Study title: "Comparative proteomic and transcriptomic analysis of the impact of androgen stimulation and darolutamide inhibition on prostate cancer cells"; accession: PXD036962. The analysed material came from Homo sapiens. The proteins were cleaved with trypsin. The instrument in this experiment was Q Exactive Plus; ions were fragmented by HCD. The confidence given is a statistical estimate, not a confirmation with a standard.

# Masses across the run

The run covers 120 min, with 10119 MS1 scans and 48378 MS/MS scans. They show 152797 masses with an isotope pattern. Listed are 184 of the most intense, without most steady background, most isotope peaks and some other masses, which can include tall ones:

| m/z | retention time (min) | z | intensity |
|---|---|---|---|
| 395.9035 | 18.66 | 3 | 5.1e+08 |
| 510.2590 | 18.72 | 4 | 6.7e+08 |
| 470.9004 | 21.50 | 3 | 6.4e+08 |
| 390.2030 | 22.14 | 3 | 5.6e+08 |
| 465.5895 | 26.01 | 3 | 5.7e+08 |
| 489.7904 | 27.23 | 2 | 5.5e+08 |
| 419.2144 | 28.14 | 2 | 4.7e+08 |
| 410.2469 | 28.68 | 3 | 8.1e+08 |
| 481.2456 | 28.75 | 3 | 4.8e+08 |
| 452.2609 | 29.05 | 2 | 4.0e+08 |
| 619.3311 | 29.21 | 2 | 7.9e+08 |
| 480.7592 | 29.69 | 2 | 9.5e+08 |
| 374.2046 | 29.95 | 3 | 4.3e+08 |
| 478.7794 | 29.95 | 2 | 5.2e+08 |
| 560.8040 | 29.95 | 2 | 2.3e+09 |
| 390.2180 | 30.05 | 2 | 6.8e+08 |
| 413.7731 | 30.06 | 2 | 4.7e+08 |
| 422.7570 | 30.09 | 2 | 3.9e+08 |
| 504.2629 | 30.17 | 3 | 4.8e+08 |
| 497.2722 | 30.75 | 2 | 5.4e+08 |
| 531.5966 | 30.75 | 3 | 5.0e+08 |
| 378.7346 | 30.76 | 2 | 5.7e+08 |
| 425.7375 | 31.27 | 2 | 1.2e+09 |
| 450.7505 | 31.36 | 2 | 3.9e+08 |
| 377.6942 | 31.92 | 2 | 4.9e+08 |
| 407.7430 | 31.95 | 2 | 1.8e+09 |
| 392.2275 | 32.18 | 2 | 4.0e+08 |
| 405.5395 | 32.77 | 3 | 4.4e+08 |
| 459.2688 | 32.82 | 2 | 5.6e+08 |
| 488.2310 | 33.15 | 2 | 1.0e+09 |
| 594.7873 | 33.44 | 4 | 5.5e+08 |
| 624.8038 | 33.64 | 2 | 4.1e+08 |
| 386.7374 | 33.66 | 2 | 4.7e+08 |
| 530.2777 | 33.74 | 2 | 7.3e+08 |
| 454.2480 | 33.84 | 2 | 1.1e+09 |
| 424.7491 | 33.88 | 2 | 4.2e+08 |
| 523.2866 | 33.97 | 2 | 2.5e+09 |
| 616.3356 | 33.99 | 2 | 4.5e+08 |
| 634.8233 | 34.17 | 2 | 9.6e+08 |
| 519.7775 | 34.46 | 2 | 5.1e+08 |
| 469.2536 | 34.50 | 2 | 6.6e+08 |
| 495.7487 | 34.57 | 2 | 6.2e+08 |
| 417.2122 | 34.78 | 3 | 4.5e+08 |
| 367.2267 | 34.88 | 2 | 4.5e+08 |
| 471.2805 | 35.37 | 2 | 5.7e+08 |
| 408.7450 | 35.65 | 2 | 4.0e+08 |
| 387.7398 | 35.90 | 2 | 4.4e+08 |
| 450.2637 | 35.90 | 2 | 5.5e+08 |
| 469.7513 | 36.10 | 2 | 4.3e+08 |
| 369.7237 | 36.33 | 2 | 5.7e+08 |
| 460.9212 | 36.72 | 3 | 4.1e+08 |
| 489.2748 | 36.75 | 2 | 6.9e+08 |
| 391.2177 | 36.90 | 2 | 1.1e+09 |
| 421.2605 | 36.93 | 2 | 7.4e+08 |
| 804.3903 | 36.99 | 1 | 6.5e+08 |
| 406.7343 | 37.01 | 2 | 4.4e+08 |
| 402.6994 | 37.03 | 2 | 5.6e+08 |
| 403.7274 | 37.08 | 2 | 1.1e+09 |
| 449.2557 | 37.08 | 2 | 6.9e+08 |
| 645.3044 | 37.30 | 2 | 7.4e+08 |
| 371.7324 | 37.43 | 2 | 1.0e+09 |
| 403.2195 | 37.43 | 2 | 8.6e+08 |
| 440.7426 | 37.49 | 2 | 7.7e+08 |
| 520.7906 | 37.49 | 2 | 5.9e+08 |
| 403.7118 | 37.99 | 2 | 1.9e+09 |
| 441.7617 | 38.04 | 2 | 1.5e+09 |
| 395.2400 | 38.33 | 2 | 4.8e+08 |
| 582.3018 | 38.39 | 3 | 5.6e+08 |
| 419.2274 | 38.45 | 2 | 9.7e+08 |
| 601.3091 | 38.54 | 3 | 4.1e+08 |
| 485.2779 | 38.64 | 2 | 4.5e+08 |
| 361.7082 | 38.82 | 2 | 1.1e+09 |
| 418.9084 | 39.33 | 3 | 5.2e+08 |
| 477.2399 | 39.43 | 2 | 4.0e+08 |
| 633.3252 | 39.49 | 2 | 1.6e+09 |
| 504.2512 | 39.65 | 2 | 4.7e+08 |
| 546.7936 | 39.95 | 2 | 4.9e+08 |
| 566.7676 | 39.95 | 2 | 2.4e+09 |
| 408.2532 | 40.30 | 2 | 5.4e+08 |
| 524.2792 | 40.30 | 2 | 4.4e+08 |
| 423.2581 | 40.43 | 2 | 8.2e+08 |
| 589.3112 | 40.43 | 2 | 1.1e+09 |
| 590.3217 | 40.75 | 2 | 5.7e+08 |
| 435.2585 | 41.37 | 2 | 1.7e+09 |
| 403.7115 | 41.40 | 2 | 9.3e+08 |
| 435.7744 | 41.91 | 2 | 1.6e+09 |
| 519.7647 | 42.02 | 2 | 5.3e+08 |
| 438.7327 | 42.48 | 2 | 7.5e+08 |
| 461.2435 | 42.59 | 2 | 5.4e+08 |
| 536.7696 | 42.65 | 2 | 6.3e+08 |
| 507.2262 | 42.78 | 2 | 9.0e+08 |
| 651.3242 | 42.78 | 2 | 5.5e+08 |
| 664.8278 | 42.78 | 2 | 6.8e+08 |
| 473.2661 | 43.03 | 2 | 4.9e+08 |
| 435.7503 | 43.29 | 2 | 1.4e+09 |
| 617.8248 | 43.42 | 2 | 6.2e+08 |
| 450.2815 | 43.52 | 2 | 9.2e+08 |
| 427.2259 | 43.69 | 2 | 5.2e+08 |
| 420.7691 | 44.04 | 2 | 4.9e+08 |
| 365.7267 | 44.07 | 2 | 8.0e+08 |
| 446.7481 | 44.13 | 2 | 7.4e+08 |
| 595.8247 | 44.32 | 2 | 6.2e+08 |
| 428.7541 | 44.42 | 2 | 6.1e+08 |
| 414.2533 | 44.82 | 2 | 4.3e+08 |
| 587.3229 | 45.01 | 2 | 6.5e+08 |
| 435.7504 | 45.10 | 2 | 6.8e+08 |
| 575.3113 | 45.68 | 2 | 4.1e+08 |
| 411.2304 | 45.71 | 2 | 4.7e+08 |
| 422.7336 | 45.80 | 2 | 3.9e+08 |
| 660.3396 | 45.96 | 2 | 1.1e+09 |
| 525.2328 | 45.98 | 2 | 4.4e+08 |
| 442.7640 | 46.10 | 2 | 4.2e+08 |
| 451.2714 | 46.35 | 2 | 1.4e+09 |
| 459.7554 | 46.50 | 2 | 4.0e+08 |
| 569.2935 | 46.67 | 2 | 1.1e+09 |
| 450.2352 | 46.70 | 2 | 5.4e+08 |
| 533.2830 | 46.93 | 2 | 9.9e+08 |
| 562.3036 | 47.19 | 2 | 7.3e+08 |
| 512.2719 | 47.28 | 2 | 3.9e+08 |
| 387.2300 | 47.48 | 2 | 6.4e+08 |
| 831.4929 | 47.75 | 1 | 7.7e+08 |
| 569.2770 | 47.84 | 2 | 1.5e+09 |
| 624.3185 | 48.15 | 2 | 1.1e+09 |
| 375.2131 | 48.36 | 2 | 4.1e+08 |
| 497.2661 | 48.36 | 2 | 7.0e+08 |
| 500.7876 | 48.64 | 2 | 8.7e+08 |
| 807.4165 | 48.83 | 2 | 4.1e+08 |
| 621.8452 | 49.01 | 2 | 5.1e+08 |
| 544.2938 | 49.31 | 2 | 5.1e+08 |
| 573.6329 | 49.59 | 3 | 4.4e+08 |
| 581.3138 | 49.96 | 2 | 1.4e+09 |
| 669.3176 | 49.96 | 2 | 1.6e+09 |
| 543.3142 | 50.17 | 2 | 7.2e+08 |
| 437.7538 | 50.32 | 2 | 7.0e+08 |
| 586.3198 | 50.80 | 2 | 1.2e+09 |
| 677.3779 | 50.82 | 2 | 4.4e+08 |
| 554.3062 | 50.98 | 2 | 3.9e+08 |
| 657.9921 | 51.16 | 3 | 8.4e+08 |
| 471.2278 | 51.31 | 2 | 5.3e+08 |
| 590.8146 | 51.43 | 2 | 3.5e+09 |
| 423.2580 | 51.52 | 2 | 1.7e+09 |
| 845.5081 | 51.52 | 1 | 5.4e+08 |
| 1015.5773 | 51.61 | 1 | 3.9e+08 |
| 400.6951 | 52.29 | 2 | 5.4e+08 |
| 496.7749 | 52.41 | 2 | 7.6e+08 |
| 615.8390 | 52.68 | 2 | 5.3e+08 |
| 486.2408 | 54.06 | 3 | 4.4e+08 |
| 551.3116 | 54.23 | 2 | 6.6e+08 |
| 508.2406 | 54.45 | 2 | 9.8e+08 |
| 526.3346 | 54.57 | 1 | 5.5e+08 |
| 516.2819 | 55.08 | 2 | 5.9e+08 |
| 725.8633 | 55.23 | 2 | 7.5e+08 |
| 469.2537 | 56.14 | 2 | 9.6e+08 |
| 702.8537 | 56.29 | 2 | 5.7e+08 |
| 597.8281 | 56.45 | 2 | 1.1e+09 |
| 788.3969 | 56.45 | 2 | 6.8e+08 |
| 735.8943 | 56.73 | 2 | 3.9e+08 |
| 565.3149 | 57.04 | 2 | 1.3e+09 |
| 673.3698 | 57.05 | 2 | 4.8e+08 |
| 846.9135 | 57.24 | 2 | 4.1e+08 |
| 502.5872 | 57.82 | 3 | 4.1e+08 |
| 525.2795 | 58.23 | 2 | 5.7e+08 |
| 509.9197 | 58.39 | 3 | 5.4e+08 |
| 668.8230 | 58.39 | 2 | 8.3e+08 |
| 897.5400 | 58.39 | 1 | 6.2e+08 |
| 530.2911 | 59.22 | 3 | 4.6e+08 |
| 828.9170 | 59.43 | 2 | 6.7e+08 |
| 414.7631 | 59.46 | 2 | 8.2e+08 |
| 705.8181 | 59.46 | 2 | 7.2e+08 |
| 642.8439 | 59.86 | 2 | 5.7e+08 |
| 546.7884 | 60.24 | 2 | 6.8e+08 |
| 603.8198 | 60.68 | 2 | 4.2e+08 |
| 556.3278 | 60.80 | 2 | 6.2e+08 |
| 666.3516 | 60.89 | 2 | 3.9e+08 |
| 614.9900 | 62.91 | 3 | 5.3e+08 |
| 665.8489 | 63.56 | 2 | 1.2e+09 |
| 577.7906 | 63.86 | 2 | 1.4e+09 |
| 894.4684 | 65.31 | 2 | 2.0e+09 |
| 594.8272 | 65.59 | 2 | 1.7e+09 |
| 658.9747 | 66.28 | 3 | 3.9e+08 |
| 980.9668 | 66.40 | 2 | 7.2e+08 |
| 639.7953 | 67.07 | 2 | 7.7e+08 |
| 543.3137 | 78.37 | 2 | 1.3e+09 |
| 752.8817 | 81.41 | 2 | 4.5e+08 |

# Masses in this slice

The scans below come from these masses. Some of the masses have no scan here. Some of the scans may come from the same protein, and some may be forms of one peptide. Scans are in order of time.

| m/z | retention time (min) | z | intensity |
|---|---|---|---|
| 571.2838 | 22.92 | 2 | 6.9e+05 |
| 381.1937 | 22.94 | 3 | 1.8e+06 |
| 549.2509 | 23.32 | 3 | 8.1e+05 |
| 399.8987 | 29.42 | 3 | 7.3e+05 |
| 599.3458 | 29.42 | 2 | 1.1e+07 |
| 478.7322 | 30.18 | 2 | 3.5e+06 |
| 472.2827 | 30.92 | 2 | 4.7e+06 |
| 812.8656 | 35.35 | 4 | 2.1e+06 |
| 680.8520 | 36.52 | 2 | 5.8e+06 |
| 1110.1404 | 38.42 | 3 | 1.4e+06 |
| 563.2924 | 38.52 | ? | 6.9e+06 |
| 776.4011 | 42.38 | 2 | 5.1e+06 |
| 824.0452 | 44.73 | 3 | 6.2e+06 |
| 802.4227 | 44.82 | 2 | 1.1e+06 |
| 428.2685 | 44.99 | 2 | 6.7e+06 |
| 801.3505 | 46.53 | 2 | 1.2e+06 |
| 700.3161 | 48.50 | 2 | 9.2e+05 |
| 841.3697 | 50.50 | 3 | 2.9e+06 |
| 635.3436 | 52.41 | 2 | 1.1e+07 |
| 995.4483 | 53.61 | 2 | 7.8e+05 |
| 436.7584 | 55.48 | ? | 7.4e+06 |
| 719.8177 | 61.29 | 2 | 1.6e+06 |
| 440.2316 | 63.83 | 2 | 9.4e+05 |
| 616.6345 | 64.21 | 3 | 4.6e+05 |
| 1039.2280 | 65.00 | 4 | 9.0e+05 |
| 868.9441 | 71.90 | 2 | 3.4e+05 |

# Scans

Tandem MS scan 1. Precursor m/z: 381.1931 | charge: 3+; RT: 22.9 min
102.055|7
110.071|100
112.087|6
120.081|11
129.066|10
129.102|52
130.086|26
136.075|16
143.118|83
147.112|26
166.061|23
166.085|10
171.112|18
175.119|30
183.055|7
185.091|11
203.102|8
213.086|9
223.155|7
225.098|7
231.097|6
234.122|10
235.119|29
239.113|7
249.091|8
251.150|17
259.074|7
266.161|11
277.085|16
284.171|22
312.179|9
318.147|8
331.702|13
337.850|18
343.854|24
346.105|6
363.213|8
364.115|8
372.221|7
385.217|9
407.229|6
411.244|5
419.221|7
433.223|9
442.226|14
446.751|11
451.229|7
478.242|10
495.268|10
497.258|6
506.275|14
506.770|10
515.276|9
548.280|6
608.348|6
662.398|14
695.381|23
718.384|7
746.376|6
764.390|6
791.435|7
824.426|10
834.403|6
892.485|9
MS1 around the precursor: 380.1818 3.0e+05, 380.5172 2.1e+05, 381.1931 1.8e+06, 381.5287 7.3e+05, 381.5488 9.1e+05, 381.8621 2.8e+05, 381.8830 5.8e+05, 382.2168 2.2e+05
Possible sequences:
1. AVM[+15.9949]ESINPHK (secure, 99%)
From: Elongator complex protein 1 (ELP1, O95163)
Fragment matches:
imm. H: 110.071
a2: 143.118
y1-H2O: 129.102
y1-NH3: 130.086
y1: 147.112
y6: 695.381
y2: 284.171
b2: 171.112
y2-H2O: 266.161
y4: 495.268
y7: 824.426
y4-NH3: 478.242
y3-H2O: 363.213
internal-M[+15.9949]ES: 364.115
b3: 318.147
imm. E: 102.055
y5: 608.348
internal-M[+15.9949]ES-H2O: 346.105

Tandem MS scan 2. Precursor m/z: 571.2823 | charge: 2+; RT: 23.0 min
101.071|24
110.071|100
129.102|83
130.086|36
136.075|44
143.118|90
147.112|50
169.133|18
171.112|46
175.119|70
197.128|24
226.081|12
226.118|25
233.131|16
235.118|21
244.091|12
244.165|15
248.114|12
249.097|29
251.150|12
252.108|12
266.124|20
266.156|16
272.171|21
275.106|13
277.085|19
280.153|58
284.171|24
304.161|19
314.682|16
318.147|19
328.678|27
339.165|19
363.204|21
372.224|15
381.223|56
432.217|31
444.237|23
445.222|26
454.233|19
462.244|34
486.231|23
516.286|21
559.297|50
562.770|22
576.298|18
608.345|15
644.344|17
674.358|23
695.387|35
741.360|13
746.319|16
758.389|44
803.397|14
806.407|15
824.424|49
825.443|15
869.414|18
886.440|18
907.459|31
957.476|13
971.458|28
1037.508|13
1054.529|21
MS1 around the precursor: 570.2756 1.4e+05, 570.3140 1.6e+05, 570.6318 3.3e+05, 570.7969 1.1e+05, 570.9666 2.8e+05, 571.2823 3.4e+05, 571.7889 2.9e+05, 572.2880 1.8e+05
Same neutral mass as scan 1, at another charge and at about the same time. The peaks in common include that scan's b2, b3, y1, y2, y5, y6 and y7.
Possible sequences:
1. AVM[+15.9949]ESINPHK (probable, 90%)
From: Elongator complex protein 1 (ELP1, O95163)
Fragment matches:
imm. H: 110.071
a2: 143.118
y1-H2O: 129.102
y3: 381.223
y1: 147.112
y7: 824.424
b2: 171.112
y1-NH3: 130.086
y6: 695.387
y8-CH4SO: 907.459
y8: 971.458
y2: 284.171
y8++: 486.231
precursor-NH3++: 562.770
y8-CH4SO++: 454.233
b3: 318.147
y5: 608.345
y7-H2O: 806.407
Probably co-isolated: QHPVPPPAQNQNQVR (3+), giving y1 175.119, b2 266.124, b4 462.244, y4 516.286, b5 559.297, y5 644.344, y6 758.389

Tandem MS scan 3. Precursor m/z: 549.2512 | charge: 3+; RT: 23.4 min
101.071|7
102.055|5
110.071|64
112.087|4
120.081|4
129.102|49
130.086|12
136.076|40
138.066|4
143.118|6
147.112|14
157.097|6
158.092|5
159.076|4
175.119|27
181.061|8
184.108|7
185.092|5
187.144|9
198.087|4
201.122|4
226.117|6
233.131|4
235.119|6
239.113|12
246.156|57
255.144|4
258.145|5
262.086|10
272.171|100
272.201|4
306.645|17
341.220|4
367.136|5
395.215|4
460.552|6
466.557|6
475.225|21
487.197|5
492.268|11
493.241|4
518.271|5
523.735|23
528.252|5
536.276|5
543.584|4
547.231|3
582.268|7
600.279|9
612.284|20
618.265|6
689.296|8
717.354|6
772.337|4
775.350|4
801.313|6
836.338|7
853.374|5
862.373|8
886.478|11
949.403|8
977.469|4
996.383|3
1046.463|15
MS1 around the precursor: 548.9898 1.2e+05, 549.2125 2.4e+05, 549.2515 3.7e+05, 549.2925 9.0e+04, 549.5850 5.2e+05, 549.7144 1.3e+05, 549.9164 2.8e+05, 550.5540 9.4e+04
Possible sequences:
1. M[+15.9949]THTLPSSYHNDAR (secure, 99%)
From: Liprin-alpha-2 (PPFIA2, O75334)
Fragment matches:
imm. H: 110.071
y2: 246.156
imm. Y: 136.076
y1: 175.119
y9++: 523.735
y4: 475.225
y5: 612.284
y5++: 306.645
y9: 1046.463
internal-TH: 239.113
b5: 600.279
y8: 949.403
y7: 862.373
b5-H2O: 582.268
y12+++: 466.557
b4: 487.197
b2-CH4SO: 185.092
internal-HND: 367.136
y1-NH3: 158.092
y6: 775.350
imm. R-NH3: 112.087

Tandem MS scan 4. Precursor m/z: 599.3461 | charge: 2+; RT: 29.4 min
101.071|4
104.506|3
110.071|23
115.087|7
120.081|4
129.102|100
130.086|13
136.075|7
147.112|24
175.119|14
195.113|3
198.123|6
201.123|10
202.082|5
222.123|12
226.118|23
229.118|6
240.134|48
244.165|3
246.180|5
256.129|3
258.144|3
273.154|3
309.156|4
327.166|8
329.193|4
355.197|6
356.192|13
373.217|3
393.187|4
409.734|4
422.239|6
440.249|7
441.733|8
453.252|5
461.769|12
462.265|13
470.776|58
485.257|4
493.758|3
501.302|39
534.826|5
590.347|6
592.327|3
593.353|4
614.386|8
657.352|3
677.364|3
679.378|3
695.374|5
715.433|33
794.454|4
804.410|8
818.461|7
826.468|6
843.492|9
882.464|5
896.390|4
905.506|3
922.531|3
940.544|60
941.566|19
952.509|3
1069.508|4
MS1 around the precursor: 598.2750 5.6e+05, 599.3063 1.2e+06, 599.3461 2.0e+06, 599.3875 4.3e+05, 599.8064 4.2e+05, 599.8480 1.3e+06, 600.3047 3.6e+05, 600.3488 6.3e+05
Possible sequences:
1. EKPQTLPSAVK (secure, 99%)
From: Nuclear inhibitor of protein phosphatase 1 (PPP1R8, Q12972)
Fragment matches:
y1-H2O: 129.102
y9: 940.544
y9++: 470.776
b2-H2O: 240.134
y5: 501.302
y7: 715.433
y1: 147.112
internal-PQ: 226.118
y1-NH3: 130.086
y9-NH3++: 462.265
y9-H2O++: 461.769
y8: 843.492
y6: 614.386
internal-PQT: 327.166
internal-PQTL: 440.249
y8-NH3: 826.468
b3: 355.197
internal-PQ-CO: 198.123
y2: 246.180
y10++: 534.826
internal-PQT-H2O: 309.156
imm. Q: 101.071
y9-H2O: 922.531
b2: 258.144
b6-H2O: 679.378
internal-PSA: 256.129
b9: 952.509

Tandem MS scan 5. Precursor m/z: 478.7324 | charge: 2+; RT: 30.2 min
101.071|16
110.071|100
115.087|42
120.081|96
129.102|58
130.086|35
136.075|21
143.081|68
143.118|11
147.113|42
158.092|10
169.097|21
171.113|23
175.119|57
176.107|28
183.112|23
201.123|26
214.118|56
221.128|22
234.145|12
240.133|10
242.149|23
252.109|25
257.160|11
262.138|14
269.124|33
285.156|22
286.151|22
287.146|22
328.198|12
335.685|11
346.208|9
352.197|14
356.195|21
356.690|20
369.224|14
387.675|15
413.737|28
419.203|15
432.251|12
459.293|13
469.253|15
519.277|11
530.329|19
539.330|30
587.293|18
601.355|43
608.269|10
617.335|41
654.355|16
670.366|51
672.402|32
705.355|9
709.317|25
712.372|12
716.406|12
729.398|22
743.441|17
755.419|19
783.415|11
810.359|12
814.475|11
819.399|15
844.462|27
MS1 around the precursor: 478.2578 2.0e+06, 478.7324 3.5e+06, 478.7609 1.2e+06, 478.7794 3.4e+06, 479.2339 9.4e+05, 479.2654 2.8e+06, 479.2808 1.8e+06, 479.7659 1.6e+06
Possible sequences:
1. HNWSGLDK (secure, 99%)
From: GATOR2 complex protein MIOS (MIOS, Q9NXC5)
Fragment matches:
imm. H: 110.071
y1-H2O: 129.102
y1: 147.113
y1-NH3: 130.086
b2: 252.109
y7: 819.399
y2: 262.138
b7: 810.359
y5: 519.277
y6: 705.355
Probably co-isolated: AAAAAAALQAK (2+), giving b2 143.081, b3 214.118, b4 285.156, y3 346.208, b5 356.195, y4 459.293, y5 530.329, y7 672.402, y8 743.441, y9 814.475

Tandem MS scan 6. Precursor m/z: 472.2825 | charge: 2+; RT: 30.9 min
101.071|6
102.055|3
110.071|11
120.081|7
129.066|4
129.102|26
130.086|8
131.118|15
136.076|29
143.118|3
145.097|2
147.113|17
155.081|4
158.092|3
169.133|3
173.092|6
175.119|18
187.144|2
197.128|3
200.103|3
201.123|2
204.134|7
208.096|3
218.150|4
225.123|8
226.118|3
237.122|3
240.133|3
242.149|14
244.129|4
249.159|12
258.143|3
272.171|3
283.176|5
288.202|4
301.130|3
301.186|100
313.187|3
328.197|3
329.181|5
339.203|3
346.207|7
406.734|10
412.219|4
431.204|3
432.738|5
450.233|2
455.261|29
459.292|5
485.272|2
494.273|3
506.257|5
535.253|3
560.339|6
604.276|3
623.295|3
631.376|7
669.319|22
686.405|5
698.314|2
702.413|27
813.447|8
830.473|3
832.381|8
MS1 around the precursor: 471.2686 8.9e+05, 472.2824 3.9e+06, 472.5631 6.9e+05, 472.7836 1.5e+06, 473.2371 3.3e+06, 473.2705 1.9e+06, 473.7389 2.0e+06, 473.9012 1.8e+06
Possible sequences:
1. IQAATLQAK (secure, 99%)
From: Tetratricopeptide repeat protein 39A (TTC39A, Q5SRH9)
Fragment matches:
y7: 702.413
y1-H2O: 129.102
y1: 147.113
b2: 242.149
y8-H2O++: 406.734
y8-NH3: 813.447
b2-NH3: 225.123
y1-NH3: 130.086
y6: 631.376
y3: 346.207
y5: 560.339
imm. Q: 101.071
y4: 459.292
y3-NH3: 329.181
internal-AAT: 244.129
y2: 218.150
b3: 313.187
internal-AAT-H2O: 226.118
y3-H2O: 328.197
y8: 830.473
y2-NH3: 201.123
b5: 485.272

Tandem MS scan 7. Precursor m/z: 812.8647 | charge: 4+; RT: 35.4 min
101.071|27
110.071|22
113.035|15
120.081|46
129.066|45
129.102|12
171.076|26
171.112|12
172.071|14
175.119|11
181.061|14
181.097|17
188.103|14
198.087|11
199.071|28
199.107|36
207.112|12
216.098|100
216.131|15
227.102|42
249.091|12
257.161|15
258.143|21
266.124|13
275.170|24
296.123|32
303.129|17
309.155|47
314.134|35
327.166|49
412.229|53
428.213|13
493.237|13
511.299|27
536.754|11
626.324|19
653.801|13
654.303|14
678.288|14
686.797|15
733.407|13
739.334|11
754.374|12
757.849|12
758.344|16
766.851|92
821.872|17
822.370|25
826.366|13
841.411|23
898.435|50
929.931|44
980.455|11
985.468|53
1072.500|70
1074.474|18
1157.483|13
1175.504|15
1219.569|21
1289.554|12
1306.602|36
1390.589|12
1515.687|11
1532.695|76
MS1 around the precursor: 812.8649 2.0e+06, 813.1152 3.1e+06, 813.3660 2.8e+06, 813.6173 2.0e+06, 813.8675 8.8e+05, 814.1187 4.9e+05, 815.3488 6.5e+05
Possible sequences:
1. TNSDSALHQSTM[+15.9949]TPTQPESFSSGSQDVHQK (secure, 99%)
From: CREB-regulated transcription coactivator 1 (CRTC1, Q6UUV9)
Fragment matches:
b2: 216.098
y14++: 766.851
y14: 1532.695
y10: 1072.500
y3: 412.229
y9: 985.468
y8: 898.435
internal-PTQ: 327.166
internal-PTQ-H2O: 309.155
imm. F: 120.081
y17++: 929.931
internal-PE: 227.102
internal-TP: 199.107
y12: 1306.602
internal-PES: 314.134
internal-PES-H2O: 296.123
b2-NH3: 199.071
y4: 511.299
imm. Q: 101.071
y15-NH3++: 822.370
y2: 275.170
y7: 841.411
imm. H: 110.071
y2-NH3: 258.143
y11: 1219.569
y5: 626.324
y15-H2O++: 821.872
internal-TP-H2O: 181.097
b3: 303.129
y14-NH3++: 758.344
b13-H2O++: 686.797
y2-H2O: 257.161
a2: 188.103
y12++ M+1: 654.303
b8: 826.366
internal-TPTQ: 428.213
y9++: 493.237
internal-HQ: 266.124
y12++: 653.801
y14-H2O++: 757.849
internal-TP-CO: 171.112
b13: 1390.589
internal-TM[+15.9949]: 249.091
y1-H2O: 129.102
b2-H2O: 198.087
y10++: 536.754
y18++: 980.455

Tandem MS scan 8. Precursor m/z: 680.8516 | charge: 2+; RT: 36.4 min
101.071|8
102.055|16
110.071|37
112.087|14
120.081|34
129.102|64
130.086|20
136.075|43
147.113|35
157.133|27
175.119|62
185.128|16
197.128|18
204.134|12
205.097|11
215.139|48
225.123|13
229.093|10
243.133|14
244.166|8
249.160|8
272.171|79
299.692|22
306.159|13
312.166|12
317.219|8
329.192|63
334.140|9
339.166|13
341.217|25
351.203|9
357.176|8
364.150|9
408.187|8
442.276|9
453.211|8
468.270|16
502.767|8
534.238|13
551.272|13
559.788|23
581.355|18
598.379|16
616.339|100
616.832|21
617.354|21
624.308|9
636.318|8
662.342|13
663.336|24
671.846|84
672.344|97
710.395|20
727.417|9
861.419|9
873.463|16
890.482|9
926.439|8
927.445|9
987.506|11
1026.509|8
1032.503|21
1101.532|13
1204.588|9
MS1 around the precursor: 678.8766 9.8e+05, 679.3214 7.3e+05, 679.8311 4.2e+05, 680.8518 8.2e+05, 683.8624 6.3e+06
Possible sequences:
1. ELNNYEIRPGR (secure, 99%)
From: RNA-binding protein 47 (RBM47, A0AV96)
Fragment matches:
precursor-NH3++: 672.344
precursor-H2O++: 671.846
y3: 329.192
y1: 175.119
a2: 215.139
imm. Y: 136.075
y9++: 559.788
y5++: 299.692
b8: 1032.503
y6-NH3: 710.395
y5-NH3: 581.355
y4-NH3: 468.270
a1: 102.055
y7-NH3: 873.463
y5: 598.379
imm. R-NH3: 112.087
b2: 243.133
y9-NH3: 1101.532
b2-H2O: 225.123
y9-NH3++: 551.272
b3-H2O: 339.166
y3-NH3: 312.166
y8-NH3: 987.506
internal-NN: 229.093
y7: 890.482
y6: 727.417
y8++: 502.767
b4-H2O: 453.211
b3: 357.176

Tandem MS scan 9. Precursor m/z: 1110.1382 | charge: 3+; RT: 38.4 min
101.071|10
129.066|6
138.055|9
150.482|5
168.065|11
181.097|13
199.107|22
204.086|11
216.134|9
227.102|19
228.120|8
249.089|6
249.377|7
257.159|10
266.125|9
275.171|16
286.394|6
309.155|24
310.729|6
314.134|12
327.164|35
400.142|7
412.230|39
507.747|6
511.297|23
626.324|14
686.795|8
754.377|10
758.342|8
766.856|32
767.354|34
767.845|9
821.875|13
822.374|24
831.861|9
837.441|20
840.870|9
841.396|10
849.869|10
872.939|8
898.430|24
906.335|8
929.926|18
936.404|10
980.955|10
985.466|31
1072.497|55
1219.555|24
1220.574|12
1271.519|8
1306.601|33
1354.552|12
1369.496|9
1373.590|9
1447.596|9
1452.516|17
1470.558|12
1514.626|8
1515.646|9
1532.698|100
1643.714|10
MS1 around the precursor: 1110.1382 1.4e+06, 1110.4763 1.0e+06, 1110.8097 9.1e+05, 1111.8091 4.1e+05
Possible sequences:
1. TNSDS[+79.9663]ALHQSTM[+15.9949]TPTQPESFSSGSQDVHQK (outside chance, 35%)
2. TNS[+79.9663]DSALHQSTM[+15.9949]TPTQPESFSSGSQDVHQK (outside chance, 30%)
3. T[+79.9663]NSDSALHQSTM[+15.9949]TPTQPESFSSGSQDVHQK (outside chance, 30%)
Same sequence; the site is what is uncertain.
From: CREB-regulated transcription coactivator 1 (CRTC1, Q6UUV9)
Fragment matches, taking the likeliest candidate:
y14: 1532.698
y10: 1072.497
y3: 412.230
internal-PTQ: 327.164
y14++ M+1: 767.354
y12: 1306.601
y14++: 766.856
y9: 985.466
y8: 898.430
internal-PTQ-H2O: 309.155
y11: 1219.555
y15-NH3++: 822.374
y4: 511.297
internal-TP: 199.107
internal-PE: 227.102
y17++: 929.926
y2: 275.171
y5: 626.324
internal-TP-H2O: 181.097
y15-H2O++: 821.875
internal-PES: 314.134
b13: 1470.558
y6: 754.377
y15-NH3: 1643.714
b9-H3PO4: 936.404
b16-H3PO4++: 849.869
y2-H2O: 257.159
imm. Q: 101.071
y14-NH3: 1515.646
y26-NH3++: 1447.596
b12: 1369.496
internal-HQ: 266.125
b12-H3PO4: 1271.519
b13-H3PO4++: 686.795
y14-NH3++: 758.342
b8: 906.335
b4-H2O: 400.142
internal-TM[+15.9949]: 249.089

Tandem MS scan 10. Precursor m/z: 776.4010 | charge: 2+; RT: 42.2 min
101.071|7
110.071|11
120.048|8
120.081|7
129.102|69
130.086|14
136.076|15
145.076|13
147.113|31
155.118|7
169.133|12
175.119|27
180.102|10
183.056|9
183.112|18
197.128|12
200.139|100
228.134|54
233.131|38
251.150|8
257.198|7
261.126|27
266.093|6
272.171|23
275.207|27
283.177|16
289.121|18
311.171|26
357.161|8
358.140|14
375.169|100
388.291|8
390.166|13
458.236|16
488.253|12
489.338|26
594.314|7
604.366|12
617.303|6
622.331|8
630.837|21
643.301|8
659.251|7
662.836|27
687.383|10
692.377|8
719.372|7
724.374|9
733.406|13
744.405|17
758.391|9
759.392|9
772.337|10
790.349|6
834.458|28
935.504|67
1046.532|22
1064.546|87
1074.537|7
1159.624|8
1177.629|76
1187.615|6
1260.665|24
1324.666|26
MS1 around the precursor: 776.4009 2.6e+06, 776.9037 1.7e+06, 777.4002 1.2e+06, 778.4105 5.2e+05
Possible sequences:
1. NLM[+15.9949]IETTEDTIKK (secure, 99%)
From: RNA-binding protein 47 (RBM47, A0AV96)
Fragment matches:
b3: 375.169
a2: 200.139
y9: 1064.546
y10: 1177.629
y1-H2O: 129.102
y8: 935.504
b2: 228.134
internal-LM[+15.9949]-CO: 233.131
y1: 147.113
y7: 834.458
y11++: 662.836
y2: 275.207
internal-LM[+15.9949]: 261.126
b3-CH4SO: 311.171
y11: 1324.666
y4: 489.338
y11-CH4SO: 1260.665
y9-H2O: 1046.532
y11-CH4SO++: 630.837
precursor-CH4SO++: 744.405
b3-NH3: 358.140
y1-NH3: 130.086
y6: 733.406
internal-M[+15.9949]IE: 390.166
b4: 488.253
y5: 604.366
y12-CH4SO++: 687.383
b3-H2O: 357.161
y3: 388.291
y10-H2O: 1159.624
y2-H2O: 257.198
y12++: 719.372

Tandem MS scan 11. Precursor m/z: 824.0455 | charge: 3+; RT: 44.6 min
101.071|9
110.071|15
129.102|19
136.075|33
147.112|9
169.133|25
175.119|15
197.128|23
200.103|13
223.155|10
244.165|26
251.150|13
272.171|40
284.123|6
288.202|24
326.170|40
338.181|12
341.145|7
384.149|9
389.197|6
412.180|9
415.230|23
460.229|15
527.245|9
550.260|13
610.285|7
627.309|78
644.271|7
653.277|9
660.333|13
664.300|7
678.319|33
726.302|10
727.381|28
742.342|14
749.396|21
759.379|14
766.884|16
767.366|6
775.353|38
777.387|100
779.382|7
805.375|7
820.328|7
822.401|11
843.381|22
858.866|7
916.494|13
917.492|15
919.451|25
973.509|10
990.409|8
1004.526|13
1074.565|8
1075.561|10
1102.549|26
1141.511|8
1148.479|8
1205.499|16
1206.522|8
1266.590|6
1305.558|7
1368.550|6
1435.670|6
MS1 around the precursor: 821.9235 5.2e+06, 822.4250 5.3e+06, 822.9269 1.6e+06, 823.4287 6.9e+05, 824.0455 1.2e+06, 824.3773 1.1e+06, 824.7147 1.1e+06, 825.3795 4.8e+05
Possible sequences:
1. HISPDQVPVEYGGTM[+15.9949]TDPDGNPK (secure, 99%)
From: SEC14-like protein 2 (SEC14L2, O76054)
Fragment matches:
b7: 777.387
y6: 627.309
internal-PVE: 326.170
b6: 678.319
imm. Y: 136.075
y2: 244.165
b10: 1102.549
internal-VP-CO: 169.133
y4: 415.230
internal-VP: 197.128
y8: 843.381
a7: 749.396
y1-H2O: 129.102
y12: 1205.499
imm. H: 110.071
b7-H2O: 759.379
y7: 742.342
b5: 550.260
b2: 251.150
b3: 338.181
b9: 973.509
a2: 223.155
internal-PDGN: 384.149
y1: 147.112
imm. Q: 101.071
y12-CH4SO: 1141.511
y11: 1148.479
y9: 990.409
y6-NH3: 610.285
internal-PDQ: 341.145
b7++: 389.197

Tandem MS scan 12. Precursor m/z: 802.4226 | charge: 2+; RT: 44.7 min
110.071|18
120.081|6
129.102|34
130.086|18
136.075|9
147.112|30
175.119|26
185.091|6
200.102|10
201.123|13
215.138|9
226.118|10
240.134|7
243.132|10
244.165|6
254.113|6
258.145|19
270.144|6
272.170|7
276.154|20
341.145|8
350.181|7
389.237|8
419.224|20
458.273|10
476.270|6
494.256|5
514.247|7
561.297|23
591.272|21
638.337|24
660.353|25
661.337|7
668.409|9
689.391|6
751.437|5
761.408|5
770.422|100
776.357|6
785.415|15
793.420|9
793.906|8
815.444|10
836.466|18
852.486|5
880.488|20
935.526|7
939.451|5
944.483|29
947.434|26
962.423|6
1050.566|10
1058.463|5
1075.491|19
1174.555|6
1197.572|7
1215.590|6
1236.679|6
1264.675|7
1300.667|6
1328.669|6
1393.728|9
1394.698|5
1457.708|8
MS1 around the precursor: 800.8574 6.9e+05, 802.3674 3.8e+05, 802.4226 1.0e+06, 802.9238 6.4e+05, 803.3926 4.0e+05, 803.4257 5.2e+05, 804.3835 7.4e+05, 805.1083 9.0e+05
Possible sequences:
1. RITSPLM[+15.9949]EPSSIEK (secure, 99%)
From: Proteasome subunit alpha type-5 (PSMA5, P28066)
Fragment matches:
precursor-CH4SO++: 770.422
y1-H2O: 129.102
y1: 147.112
b8: 944.483
y6: 660.353
b8-CH4SO: 880.488
y2: 276.154
y2-H2O: 258.145
y1-NH3: 130.086
b4: 458.273
b7: 815.444
b6: 668.409
precursor-H2O++: 793.420
b13-CH4SO: 1393.728
precursor-NH3++: 793.906
y3: 389.237
b13: 1457.708
b11-H2O: 1197.572
internal-PSSIE: 514.247
y4: 476.270
b11: 1215.590
b12: 1328.669

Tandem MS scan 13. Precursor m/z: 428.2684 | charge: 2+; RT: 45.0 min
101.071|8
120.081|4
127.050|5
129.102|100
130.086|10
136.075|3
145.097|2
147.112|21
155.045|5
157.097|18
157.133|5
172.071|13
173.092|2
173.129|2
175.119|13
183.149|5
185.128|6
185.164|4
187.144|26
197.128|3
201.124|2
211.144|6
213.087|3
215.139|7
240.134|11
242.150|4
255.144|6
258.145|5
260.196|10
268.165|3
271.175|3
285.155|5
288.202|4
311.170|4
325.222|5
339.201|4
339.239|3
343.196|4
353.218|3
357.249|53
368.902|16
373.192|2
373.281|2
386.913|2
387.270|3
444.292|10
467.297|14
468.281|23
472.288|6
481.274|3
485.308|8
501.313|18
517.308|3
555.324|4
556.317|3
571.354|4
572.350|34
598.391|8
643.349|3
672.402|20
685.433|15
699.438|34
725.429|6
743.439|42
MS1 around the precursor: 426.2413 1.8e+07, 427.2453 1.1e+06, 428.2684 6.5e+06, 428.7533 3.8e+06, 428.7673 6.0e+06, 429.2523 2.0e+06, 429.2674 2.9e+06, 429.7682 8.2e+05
Possible sequences:
1. GVTIQPLK (secure, 99%)
From: Large ribosomal subunit protein uL15m (MRPL15, Q9P015)
Fragment matches:
a2: 129.102
y3: 357.249
y6: 699.438
internal-TI-CO: 187.144
y4-NH3: 468.281
y1: 147.112
b2: 157.097
y4-H2O: 467.297
b3-H2O: 240.134
y2: 260.196
y1-NH3: 130.086
y4: 485.308
imm. Q: 101.071
y5: 598.391
internal-TI: 215.139
internal-PL: 211.144
b3: 258.145
internal-PL-CO: 183.149
internal-TIQ: 343.196
internal-IQ: 242.150
internal-IQP: 339.201
y3-H2O: 339.239
b5-H2O: 481.274
b4-H2O: 353.218
internal-TI-H2O: 197.128
internal-VT-CO: 173.129
internal-VT: 201.124

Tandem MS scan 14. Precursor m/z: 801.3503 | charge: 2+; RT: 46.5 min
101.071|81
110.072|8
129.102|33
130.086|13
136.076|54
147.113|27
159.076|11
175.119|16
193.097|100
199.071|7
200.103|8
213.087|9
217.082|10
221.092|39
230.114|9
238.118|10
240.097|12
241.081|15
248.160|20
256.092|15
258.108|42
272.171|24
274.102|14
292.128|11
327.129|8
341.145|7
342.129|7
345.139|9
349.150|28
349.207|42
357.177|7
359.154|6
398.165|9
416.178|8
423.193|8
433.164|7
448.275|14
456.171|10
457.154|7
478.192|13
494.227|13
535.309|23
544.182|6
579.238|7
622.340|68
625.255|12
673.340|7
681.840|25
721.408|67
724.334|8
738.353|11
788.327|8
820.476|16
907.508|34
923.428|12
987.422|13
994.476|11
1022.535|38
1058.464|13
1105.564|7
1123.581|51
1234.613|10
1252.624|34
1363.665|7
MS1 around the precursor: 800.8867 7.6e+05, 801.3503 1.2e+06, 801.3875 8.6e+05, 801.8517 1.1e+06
Possible sequences:
1. GTDAAQAAQYMAM[+15.9949]EK (secure, 99%)
From: Sickle tail protein homolog (KIAA1217, Q5T5P2)
Fragment matches:
imm. Q: 101.071
imm. Y: 136.076
y1-H2O: 129.102
y1: 147.113
b3-H2O: 256.092
b3: 274.102
y1-NH3: 130.086
y4: 494.227
y9: 1058.464
y8: 987.422
y8-CH4SO: 923.428
b2: 159.076
b4: 345.139
b5-H2O: 398.165
b4-H2O: 327.129
b5: 416.178
y6: 788.327
y6-CH4SO: 724.334
y3: 423.193
Probably co-isolated: GYQETDSVVSSVTTK (2+), giving b2 221.092, y2 248.160, b3 349.150, y3 349.207, y4 448.275, b4 478.192, y5 535.309, b5 579.238, y6 622.340, y7 721.408, y8 820.476, y9 907.508, y10 1022.535, y11 1123.581, y12 1252.624

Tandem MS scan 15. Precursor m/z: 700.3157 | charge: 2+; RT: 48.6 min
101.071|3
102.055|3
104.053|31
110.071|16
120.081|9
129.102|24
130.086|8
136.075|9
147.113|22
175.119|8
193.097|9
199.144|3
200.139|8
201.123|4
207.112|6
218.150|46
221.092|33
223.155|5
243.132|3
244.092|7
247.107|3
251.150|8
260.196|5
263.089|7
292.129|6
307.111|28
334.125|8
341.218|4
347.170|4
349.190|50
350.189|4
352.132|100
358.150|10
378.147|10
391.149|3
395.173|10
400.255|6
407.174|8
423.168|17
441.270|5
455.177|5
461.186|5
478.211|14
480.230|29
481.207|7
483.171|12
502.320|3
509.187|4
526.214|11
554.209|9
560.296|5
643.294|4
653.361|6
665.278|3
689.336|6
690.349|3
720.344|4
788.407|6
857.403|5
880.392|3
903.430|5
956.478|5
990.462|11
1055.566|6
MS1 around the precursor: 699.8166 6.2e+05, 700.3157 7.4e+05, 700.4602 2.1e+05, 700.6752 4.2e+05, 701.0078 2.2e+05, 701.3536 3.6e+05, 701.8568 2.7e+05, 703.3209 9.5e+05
Possible sequences:
1. SSSFSDVETHFR with an M+1 precursor (probable, 85%)
From: Zinc finger protein 280D (ZNF280D, Q6N043)
Fragment matches:
imm. H: 110.071
y8: 990.462
imm. F: 120.081
y1: 175.119
b3-H2O: 244.092
y5: 689.336
y6: 788.407
y7: 903.430
y4: 560.296
imm. E: 102.055

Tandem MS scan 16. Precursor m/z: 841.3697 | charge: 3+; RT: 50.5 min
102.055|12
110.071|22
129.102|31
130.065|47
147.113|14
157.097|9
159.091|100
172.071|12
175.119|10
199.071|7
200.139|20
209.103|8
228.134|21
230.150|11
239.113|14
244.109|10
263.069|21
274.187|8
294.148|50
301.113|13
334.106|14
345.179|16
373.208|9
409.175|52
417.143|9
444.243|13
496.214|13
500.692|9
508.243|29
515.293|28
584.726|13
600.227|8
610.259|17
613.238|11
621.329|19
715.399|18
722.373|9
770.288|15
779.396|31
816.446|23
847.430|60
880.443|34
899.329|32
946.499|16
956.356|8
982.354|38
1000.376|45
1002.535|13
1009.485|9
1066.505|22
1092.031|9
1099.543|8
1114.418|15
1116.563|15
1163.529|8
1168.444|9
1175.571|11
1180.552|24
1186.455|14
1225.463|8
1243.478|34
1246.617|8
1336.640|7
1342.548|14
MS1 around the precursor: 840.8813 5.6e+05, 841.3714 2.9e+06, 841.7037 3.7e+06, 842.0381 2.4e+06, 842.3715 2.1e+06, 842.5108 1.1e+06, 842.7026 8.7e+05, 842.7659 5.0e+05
Possible sequences:
1. HTQENC[+57.0215]ETWGVNGETGTLVDM[+15.9949]K (secure, 99%)
From: T-complex protein 1 subunit gamma (CCT3, P49368)
Fragment matches:
imm. W: 159.091
y3: 409.175
y2: 294.148
b8: 1000.376
b10: 1243.478
y8: 880.443
b7: 899.329
y1-H2O: 129.102
y7: 779.396
y4: 508.243
y11: 1180.552
y8-CH4SO: 816.446
imm. H: 110.071
y10: 1066.505
internal-DM[+15.9949]: 263.069
y5: 621.329
y7-CH4SO: 715.399
b5: 610.259
y3-CH4SO: 345.179
b6: 770.288
b9: 1186.455
b2: 239.113
b11: 1342.548
y1: 147.113
b9-H2O++: 584.726
internal-NGE: 301.113
y4-CH4SO: 444.243
b4: 496.214
internal-NG: 172.071
imm. E: 102.055
y2-CH4SO: 230.150
b10-H2O++: 613.238
internal-WG: 244.109
internal-TGTL: 373.208
b9-H2O: 1168.444
b8++: 500.692
y6: 722.373
internal-GV: 157.097
y9: 1009.485
y11-NH3: 1163.529
b10-H2O: 1225.463
y13: 1336.640

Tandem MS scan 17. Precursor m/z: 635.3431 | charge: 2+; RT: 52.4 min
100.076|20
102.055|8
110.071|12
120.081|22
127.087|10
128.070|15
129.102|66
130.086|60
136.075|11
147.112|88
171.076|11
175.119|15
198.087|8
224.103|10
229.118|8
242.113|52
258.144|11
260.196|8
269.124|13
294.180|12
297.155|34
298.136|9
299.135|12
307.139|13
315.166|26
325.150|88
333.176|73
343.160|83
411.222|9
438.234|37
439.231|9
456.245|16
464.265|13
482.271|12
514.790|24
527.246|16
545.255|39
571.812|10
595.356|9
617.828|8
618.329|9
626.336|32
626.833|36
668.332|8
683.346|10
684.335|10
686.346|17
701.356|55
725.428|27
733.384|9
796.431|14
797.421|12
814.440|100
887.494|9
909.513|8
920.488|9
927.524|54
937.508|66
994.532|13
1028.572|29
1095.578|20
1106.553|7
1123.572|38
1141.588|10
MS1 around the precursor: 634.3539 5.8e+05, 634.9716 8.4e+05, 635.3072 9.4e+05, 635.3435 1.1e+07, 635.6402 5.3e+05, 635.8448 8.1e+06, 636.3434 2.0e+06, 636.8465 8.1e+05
Possible sequences:
1. KEERPPEKEK (uncertain, 40%)
From: Teashirt homolog 1 (TSHZ1, Q6ZSZ6), if the peptide is right
Fragment matches:
y1: 147.112
y1-H2O: 129.102
y1-NH3: 130.086
b9: 1123.572
precursor-NH3++: 626.833
precursor-H2O++: 626.336
a9: 1095.578
b8: 994.532
b2: 258.144
y9: 1141.588
imm. E: 102.055
b9-NH3: 1106.553

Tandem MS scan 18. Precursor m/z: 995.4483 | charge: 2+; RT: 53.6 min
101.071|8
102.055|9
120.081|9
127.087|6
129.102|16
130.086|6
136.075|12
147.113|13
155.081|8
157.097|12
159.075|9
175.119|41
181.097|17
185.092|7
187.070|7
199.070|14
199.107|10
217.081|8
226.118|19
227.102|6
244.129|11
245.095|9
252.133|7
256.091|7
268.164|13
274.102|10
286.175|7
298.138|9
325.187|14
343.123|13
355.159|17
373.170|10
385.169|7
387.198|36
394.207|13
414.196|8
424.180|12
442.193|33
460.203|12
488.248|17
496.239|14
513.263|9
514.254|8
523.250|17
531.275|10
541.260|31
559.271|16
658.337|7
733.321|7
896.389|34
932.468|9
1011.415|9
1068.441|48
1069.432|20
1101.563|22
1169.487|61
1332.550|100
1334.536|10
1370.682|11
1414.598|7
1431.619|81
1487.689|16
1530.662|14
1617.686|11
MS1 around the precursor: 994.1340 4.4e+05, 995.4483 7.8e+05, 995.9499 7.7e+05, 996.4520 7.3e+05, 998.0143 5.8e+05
Possible sequences:
1. VGSESVVYTGDYNMTPDR (secure, 99%)
From: Integrator complex subunit 11 (INTS11, Q5TA45)
Fragment matches:
y11: 1332.550
y12: 1431.619
y10: 1169.487
y9: 1068.441
y1: 175.119
y3: 387.198
y7: 896.389
b5-H2O: 442.193
b6-H2O: 541.260
b3-H2O: 226.118
b4-H2O: 355.159
internal-TP-H2O: 181.097
y4: 488.248
b6: 559.271
a2: 129.102
internal-SE-H2O: 199.070
internal-SVV-H2O: 268.164
imm. Y: 136.075
b2: 157.097
b5: 460.203
b3: 244.129
internal-GSE: 274.102
b4: 373.170
internal-TP: 199.107
a6: 531.275
imm. E: 102.055
internal-TG: 159.075
y8: 1011.415
internal-SE: 217.081
y6: 733.321
y12-NH3: 1414.598
b7: 658.337
internal-GSE-H2O: 256.091
internal-SVV: 286.175

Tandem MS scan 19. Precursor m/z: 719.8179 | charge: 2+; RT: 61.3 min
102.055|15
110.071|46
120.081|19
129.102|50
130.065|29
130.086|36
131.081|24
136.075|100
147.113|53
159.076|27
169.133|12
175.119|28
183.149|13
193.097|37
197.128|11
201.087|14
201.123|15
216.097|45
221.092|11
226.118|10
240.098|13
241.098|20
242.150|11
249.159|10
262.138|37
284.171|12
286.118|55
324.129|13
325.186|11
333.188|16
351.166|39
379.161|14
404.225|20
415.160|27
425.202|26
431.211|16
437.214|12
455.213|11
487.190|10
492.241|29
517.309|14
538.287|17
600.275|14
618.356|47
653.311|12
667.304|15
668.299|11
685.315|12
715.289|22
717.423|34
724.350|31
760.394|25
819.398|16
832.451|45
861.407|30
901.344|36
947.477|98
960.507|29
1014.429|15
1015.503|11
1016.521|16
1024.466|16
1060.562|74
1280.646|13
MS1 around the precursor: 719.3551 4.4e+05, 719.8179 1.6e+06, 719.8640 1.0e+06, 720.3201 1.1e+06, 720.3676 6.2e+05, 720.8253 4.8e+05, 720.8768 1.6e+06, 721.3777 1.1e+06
Possible sequences:
1. [+27.9949]-WAEYHADIYDK (probable, 90%)
From: 14 kDa phosphohistidine phosphatase (PHPT1, Q9NRX4)
Fragment matches:
imm. Y: 136.075
b2: 286.118
y1: 147.113
y1-H2O: 129.102
imm. H: 110.071
y2: 262.138
y1-NH3: 130.086
b7: 901.344
y6: 724.350
y7: 861.407
b3: 415.160
y3: 425.202
y4: 538.287
y8: 1024.466
y7++: 431.211
imm. E: 102.055
b8: 1014.429
internal-HAD: 324.129
internal-HADI: 437.214
y5: 653.311
internal-YHAD: 487.190

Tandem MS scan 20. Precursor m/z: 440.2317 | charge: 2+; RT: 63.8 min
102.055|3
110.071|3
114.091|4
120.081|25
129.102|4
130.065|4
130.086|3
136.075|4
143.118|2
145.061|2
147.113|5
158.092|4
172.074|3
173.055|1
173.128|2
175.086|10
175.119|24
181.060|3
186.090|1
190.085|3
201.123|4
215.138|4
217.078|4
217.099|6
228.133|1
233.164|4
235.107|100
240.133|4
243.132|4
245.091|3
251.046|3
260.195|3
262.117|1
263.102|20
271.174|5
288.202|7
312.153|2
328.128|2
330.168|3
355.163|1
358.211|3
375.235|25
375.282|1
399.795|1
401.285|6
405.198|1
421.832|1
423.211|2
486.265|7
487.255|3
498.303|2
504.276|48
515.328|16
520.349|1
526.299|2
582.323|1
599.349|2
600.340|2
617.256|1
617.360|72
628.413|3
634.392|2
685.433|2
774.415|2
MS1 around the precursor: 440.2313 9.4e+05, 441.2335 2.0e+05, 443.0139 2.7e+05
Possible sequences:
1. DFLESIR (secure, 99%)
From: Exocyst complex component 6 (EXOC6, Q8TAG9) (or a close relative)
Fragment matches:
a2: 235.107
y5: 617.360
y4: 504.276
y3: 375.235
imm. F: 120.081
y1: 175.119
b2: 263.102
y2: 288.202
y4-H2O: 486.265
y2-NH3: 271.174
internal-SI: 201.123
internal-LE-CO: 215.138
internal-LE: 243.132
y1-NH3: 158.092
y3-NH3: 358.211
imm. E: 102.055
y4-NH3: 487.255
b2-H2O: 245.091
y5-NH3: 600.340
internal-SI-CO: 173.128
y5-H2O: 599.349

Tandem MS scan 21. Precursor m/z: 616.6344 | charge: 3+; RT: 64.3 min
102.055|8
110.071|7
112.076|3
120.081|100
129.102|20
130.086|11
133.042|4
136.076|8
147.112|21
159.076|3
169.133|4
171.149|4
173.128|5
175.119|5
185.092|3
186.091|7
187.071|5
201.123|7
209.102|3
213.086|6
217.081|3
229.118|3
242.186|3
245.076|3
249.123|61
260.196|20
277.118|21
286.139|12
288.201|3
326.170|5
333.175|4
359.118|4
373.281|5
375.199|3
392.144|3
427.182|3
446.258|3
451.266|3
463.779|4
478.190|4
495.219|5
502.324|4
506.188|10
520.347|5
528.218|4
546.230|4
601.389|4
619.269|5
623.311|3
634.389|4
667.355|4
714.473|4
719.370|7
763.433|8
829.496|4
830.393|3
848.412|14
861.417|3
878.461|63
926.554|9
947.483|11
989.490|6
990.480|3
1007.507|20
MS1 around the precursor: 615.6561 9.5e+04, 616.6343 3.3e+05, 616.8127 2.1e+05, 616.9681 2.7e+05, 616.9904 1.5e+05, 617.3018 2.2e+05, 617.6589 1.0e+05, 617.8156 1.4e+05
Possible sequences:
1. AHSSYC[+57.0215]TDPDLVLELK (secure, 98%)
From: Exocyst complex component 6 (EXOC6, Q8TAG9)
Fragment matches:
y1: 147.112
y1-H2O: 129.102
y2: 260.196
y1-NH3: 130.086
y8: 926.554
imm. E: 102.055
imm. Y: 136.076
imm. H: 110.071
y8++: 463.779
b5-H2O: 528.218
y6: 714.473
imm. C(cam): 133.042
y7: 829.496
y5: 601.389
y4: 502.324
b5: 546.230
b2: 209.102
y2-H2O: 242.186
Probably co-isolated: ADVVESWIGEK (2+), giving b2 187.071, b3 286.139, y3 333.175, y4 446.258, y6 719.370, y7 848.412, y8 947.483

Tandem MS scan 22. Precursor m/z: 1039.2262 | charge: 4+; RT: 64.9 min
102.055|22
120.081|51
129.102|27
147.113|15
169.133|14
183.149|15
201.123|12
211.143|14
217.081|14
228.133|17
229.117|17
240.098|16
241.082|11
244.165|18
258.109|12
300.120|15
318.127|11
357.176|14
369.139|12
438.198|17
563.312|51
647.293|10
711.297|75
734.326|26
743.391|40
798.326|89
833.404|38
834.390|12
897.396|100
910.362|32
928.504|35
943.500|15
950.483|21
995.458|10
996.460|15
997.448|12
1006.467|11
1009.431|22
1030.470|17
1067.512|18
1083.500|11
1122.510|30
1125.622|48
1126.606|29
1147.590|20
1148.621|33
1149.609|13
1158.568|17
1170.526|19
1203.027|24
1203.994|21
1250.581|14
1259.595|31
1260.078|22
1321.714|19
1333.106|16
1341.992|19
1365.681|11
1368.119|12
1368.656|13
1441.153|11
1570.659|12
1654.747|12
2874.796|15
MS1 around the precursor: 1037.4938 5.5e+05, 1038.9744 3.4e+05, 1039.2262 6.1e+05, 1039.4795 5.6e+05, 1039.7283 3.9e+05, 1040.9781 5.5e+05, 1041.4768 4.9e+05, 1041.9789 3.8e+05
Possible sequences:
1. ELKEQAQQAGLDDEVPHGQESDLFSETSSVVSGSEM[+15.9949]SGK with an M+2 precursor (probable, 85%)
From: Elongator complex protein 1 (ELP1, O95163)
Fragment matches:
y9: 897.396
y8: 798.326
y7: 711.297
imm. F: 120.081
b23++: 1259.595
y1-H2O: 129.102
y8-CH4SO: 734.326
b22++: 1203.027
a1: 102.055
y12: 1170.526
y4: 438.198
b24++: 1333.106
internal-SET-H2O: 300.120
y1: 147.113
y10: 996.460
b23-H2O++: 1250.581
internal-AGLD: 357.176
y32-NH3++: 1654.747
b25-NH3++: 1368.119
internal-SET: 318.127
y11: 1083.500
b26++: 1441.153
y38++++: 1006.467
y7-CH4SO: 647.293

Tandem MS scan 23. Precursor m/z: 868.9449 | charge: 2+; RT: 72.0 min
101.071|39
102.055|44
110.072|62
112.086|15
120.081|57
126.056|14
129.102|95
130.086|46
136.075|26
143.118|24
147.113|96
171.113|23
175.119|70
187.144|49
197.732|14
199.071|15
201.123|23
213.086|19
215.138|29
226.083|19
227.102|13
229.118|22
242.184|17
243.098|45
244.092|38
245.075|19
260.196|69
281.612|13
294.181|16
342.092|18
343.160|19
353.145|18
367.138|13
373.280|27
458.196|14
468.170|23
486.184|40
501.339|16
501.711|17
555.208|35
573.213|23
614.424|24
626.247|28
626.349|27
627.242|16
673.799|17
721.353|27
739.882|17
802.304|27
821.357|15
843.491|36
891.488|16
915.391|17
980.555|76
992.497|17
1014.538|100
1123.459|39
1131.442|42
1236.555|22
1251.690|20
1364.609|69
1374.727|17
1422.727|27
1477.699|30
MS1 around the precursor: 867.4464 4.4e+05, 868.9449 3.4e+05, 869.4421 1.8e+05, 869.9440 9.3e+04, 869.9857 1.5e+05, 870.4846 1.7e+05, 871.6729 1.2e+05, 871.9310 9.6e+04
Possible sequences:
1. [+27.9949]-VDQDSALHNDLQILK (favoured, 75%)
From: Ubiquitin-conjugating enzyme E2 Q1 (UBE2Q1, Q7Z7E8), if the peptide is right
Fragment matches:
y1: 147.113
y1-H2O: 129.102
y8: 980.555
y2: 260.196
b12: 1364.609
imm. H: 110.072
y1-NH3: 130.086
b2: 243.098
b4: 486.184
b10: 1123.459
imm. Q: 101.071
internal-DQ: 244.092
y7: 843.491
b5-H2O: 555.208
b13: 1477.699
b6-H2O: 626.247
y11++: 626.349
y3: 373.280
y5: 614.424
b4-H2O: 468.170
b5: 573.213
internal-DL-CO: 201.123
b11: 1236.555
internal-DL: 229.118
y11: 1251.690
a3: 343.160
b3-H2O: 353.145
b12-H2O++: 673.799
y2-H2O: 242.184
y4: 501.339
internal-HND: 367.138

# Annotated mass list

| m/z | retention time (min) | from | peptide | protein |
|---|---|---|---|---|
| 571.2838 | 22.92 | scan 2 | AVM[+15.9949]ESINPHK | ELP1 |
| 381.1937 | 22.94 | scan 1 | AVM[+15.9949]ESINPHK | ELP1 |
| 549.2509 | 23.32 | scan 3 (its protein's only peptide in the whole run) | M[+15.9949]THTLPSSYHNDAR | PPFIA2 (rests on one peptide) |
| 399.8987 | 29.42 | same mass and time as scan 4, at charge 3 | EKPQTLPSAVK | PPP1R8 |
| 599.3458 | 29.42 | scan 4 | EKPQTLPSAVK | PPP1R8 |
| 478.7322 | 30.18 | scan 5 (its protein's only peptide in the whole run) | HNWSGLDK | MIOS (rests on one peptide) |
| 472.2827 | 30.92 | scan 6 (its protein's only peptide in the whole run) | IQAATLQAK | TTC39A (rests on one peptide) |
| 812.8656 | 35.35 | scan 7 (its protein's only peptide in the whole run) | TNSDSALHQSTM[+15.9949]TPTQPESFSSGSQDVHQK | CRTC1 (rests on one peptide) |
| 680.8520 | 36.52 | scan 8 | ELNNYEIRPGR | RBM47 |
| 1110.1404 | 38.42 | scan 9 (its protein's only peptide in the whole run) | TNSDS[+79.9663]ALHQSTM[+15.9949]TPTQPESFSSGSQDVHQK (site uncertain) | CRTC1 (rests on one peptide) |
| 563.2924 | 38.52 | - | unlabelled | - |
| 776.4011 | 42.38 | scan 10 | NLM[+15.9949]IETTEDTIKK | RBM47 |
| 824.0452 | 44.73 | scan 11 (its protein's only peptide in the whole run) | HISPDQVPVEYGGTM[+15.9949]TDPDGNPK | SEC14L2 (rests on one peptide) |
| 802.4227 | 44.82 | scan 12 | RITSPLM[+15.9949]EPSSIEK | PSMA5 |
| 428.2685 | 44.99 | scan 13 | GVTIQPLK | MRPL15 |
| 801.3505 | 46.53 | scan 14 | GTDAAQAAQYMAM[+15.9949]EK | KIAA1217 |
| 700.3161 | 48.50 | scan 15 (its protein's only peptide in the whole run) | SSSFSDVETHFR with an M+1 precursor | ZNF280D (rests on one peptide) |
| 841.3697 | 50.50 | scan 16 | HTQENC[+57.0215]ETWGVNGETGTLVDM[+15.9949]K | CCT3 |
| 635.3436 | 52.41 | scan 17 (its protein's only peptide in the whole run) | KEERPPEKEK (only a guess) | TSHZ1, if the peptide is right (rests on one peptide) |
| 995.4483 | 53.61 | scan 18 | VGSESVVYTGDYNMTPDR | INTS11 |
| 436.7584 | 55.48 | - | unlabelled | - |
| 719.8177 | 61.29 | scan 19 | [+27.9949]-WAEYHADIYDK | PHPT1 |
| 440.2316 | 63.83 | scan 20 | DFLESIR | EXOC6 (or a close relative) |
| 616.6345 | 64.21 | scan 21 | AHSSYC[+57.0215]TDPDLVLELK | EXOC6 |
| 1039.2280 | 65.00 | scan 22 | ELKEQAQQAGLDDEVPHGQESDLFSETSSVVSGSEM[+15.9949]SGK with an M+2 precursor | ELP1 |
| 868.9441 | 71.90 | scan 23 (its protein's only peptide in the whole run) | [+27.9949]-VDQDSALHNDLQILK (uncertain) | UBE2Q1, if the peptide is right (rests on one peptide) |

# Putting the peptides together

- Scans 1, 2 and 22: 2 peptides of Elongator complex protein 1 (ELP1, O95163). These scans cover residues 825-834 and 1143-1181 of its 1332 residues.
- Scans 8 and 10: 2 peptides of RNA-binding protein 47 (RBM47, A0AV96). These scans cover residues 130-140 and 252-264 of its 593 residues.
- Scans 20 and 21: 2 peptides of Exocyst complex component 6 (EXOC6, Q8TAG9). These scans cover residues 202-208 and 378-393 of its 804 residues. 1 of the peptides could also come from a close relative.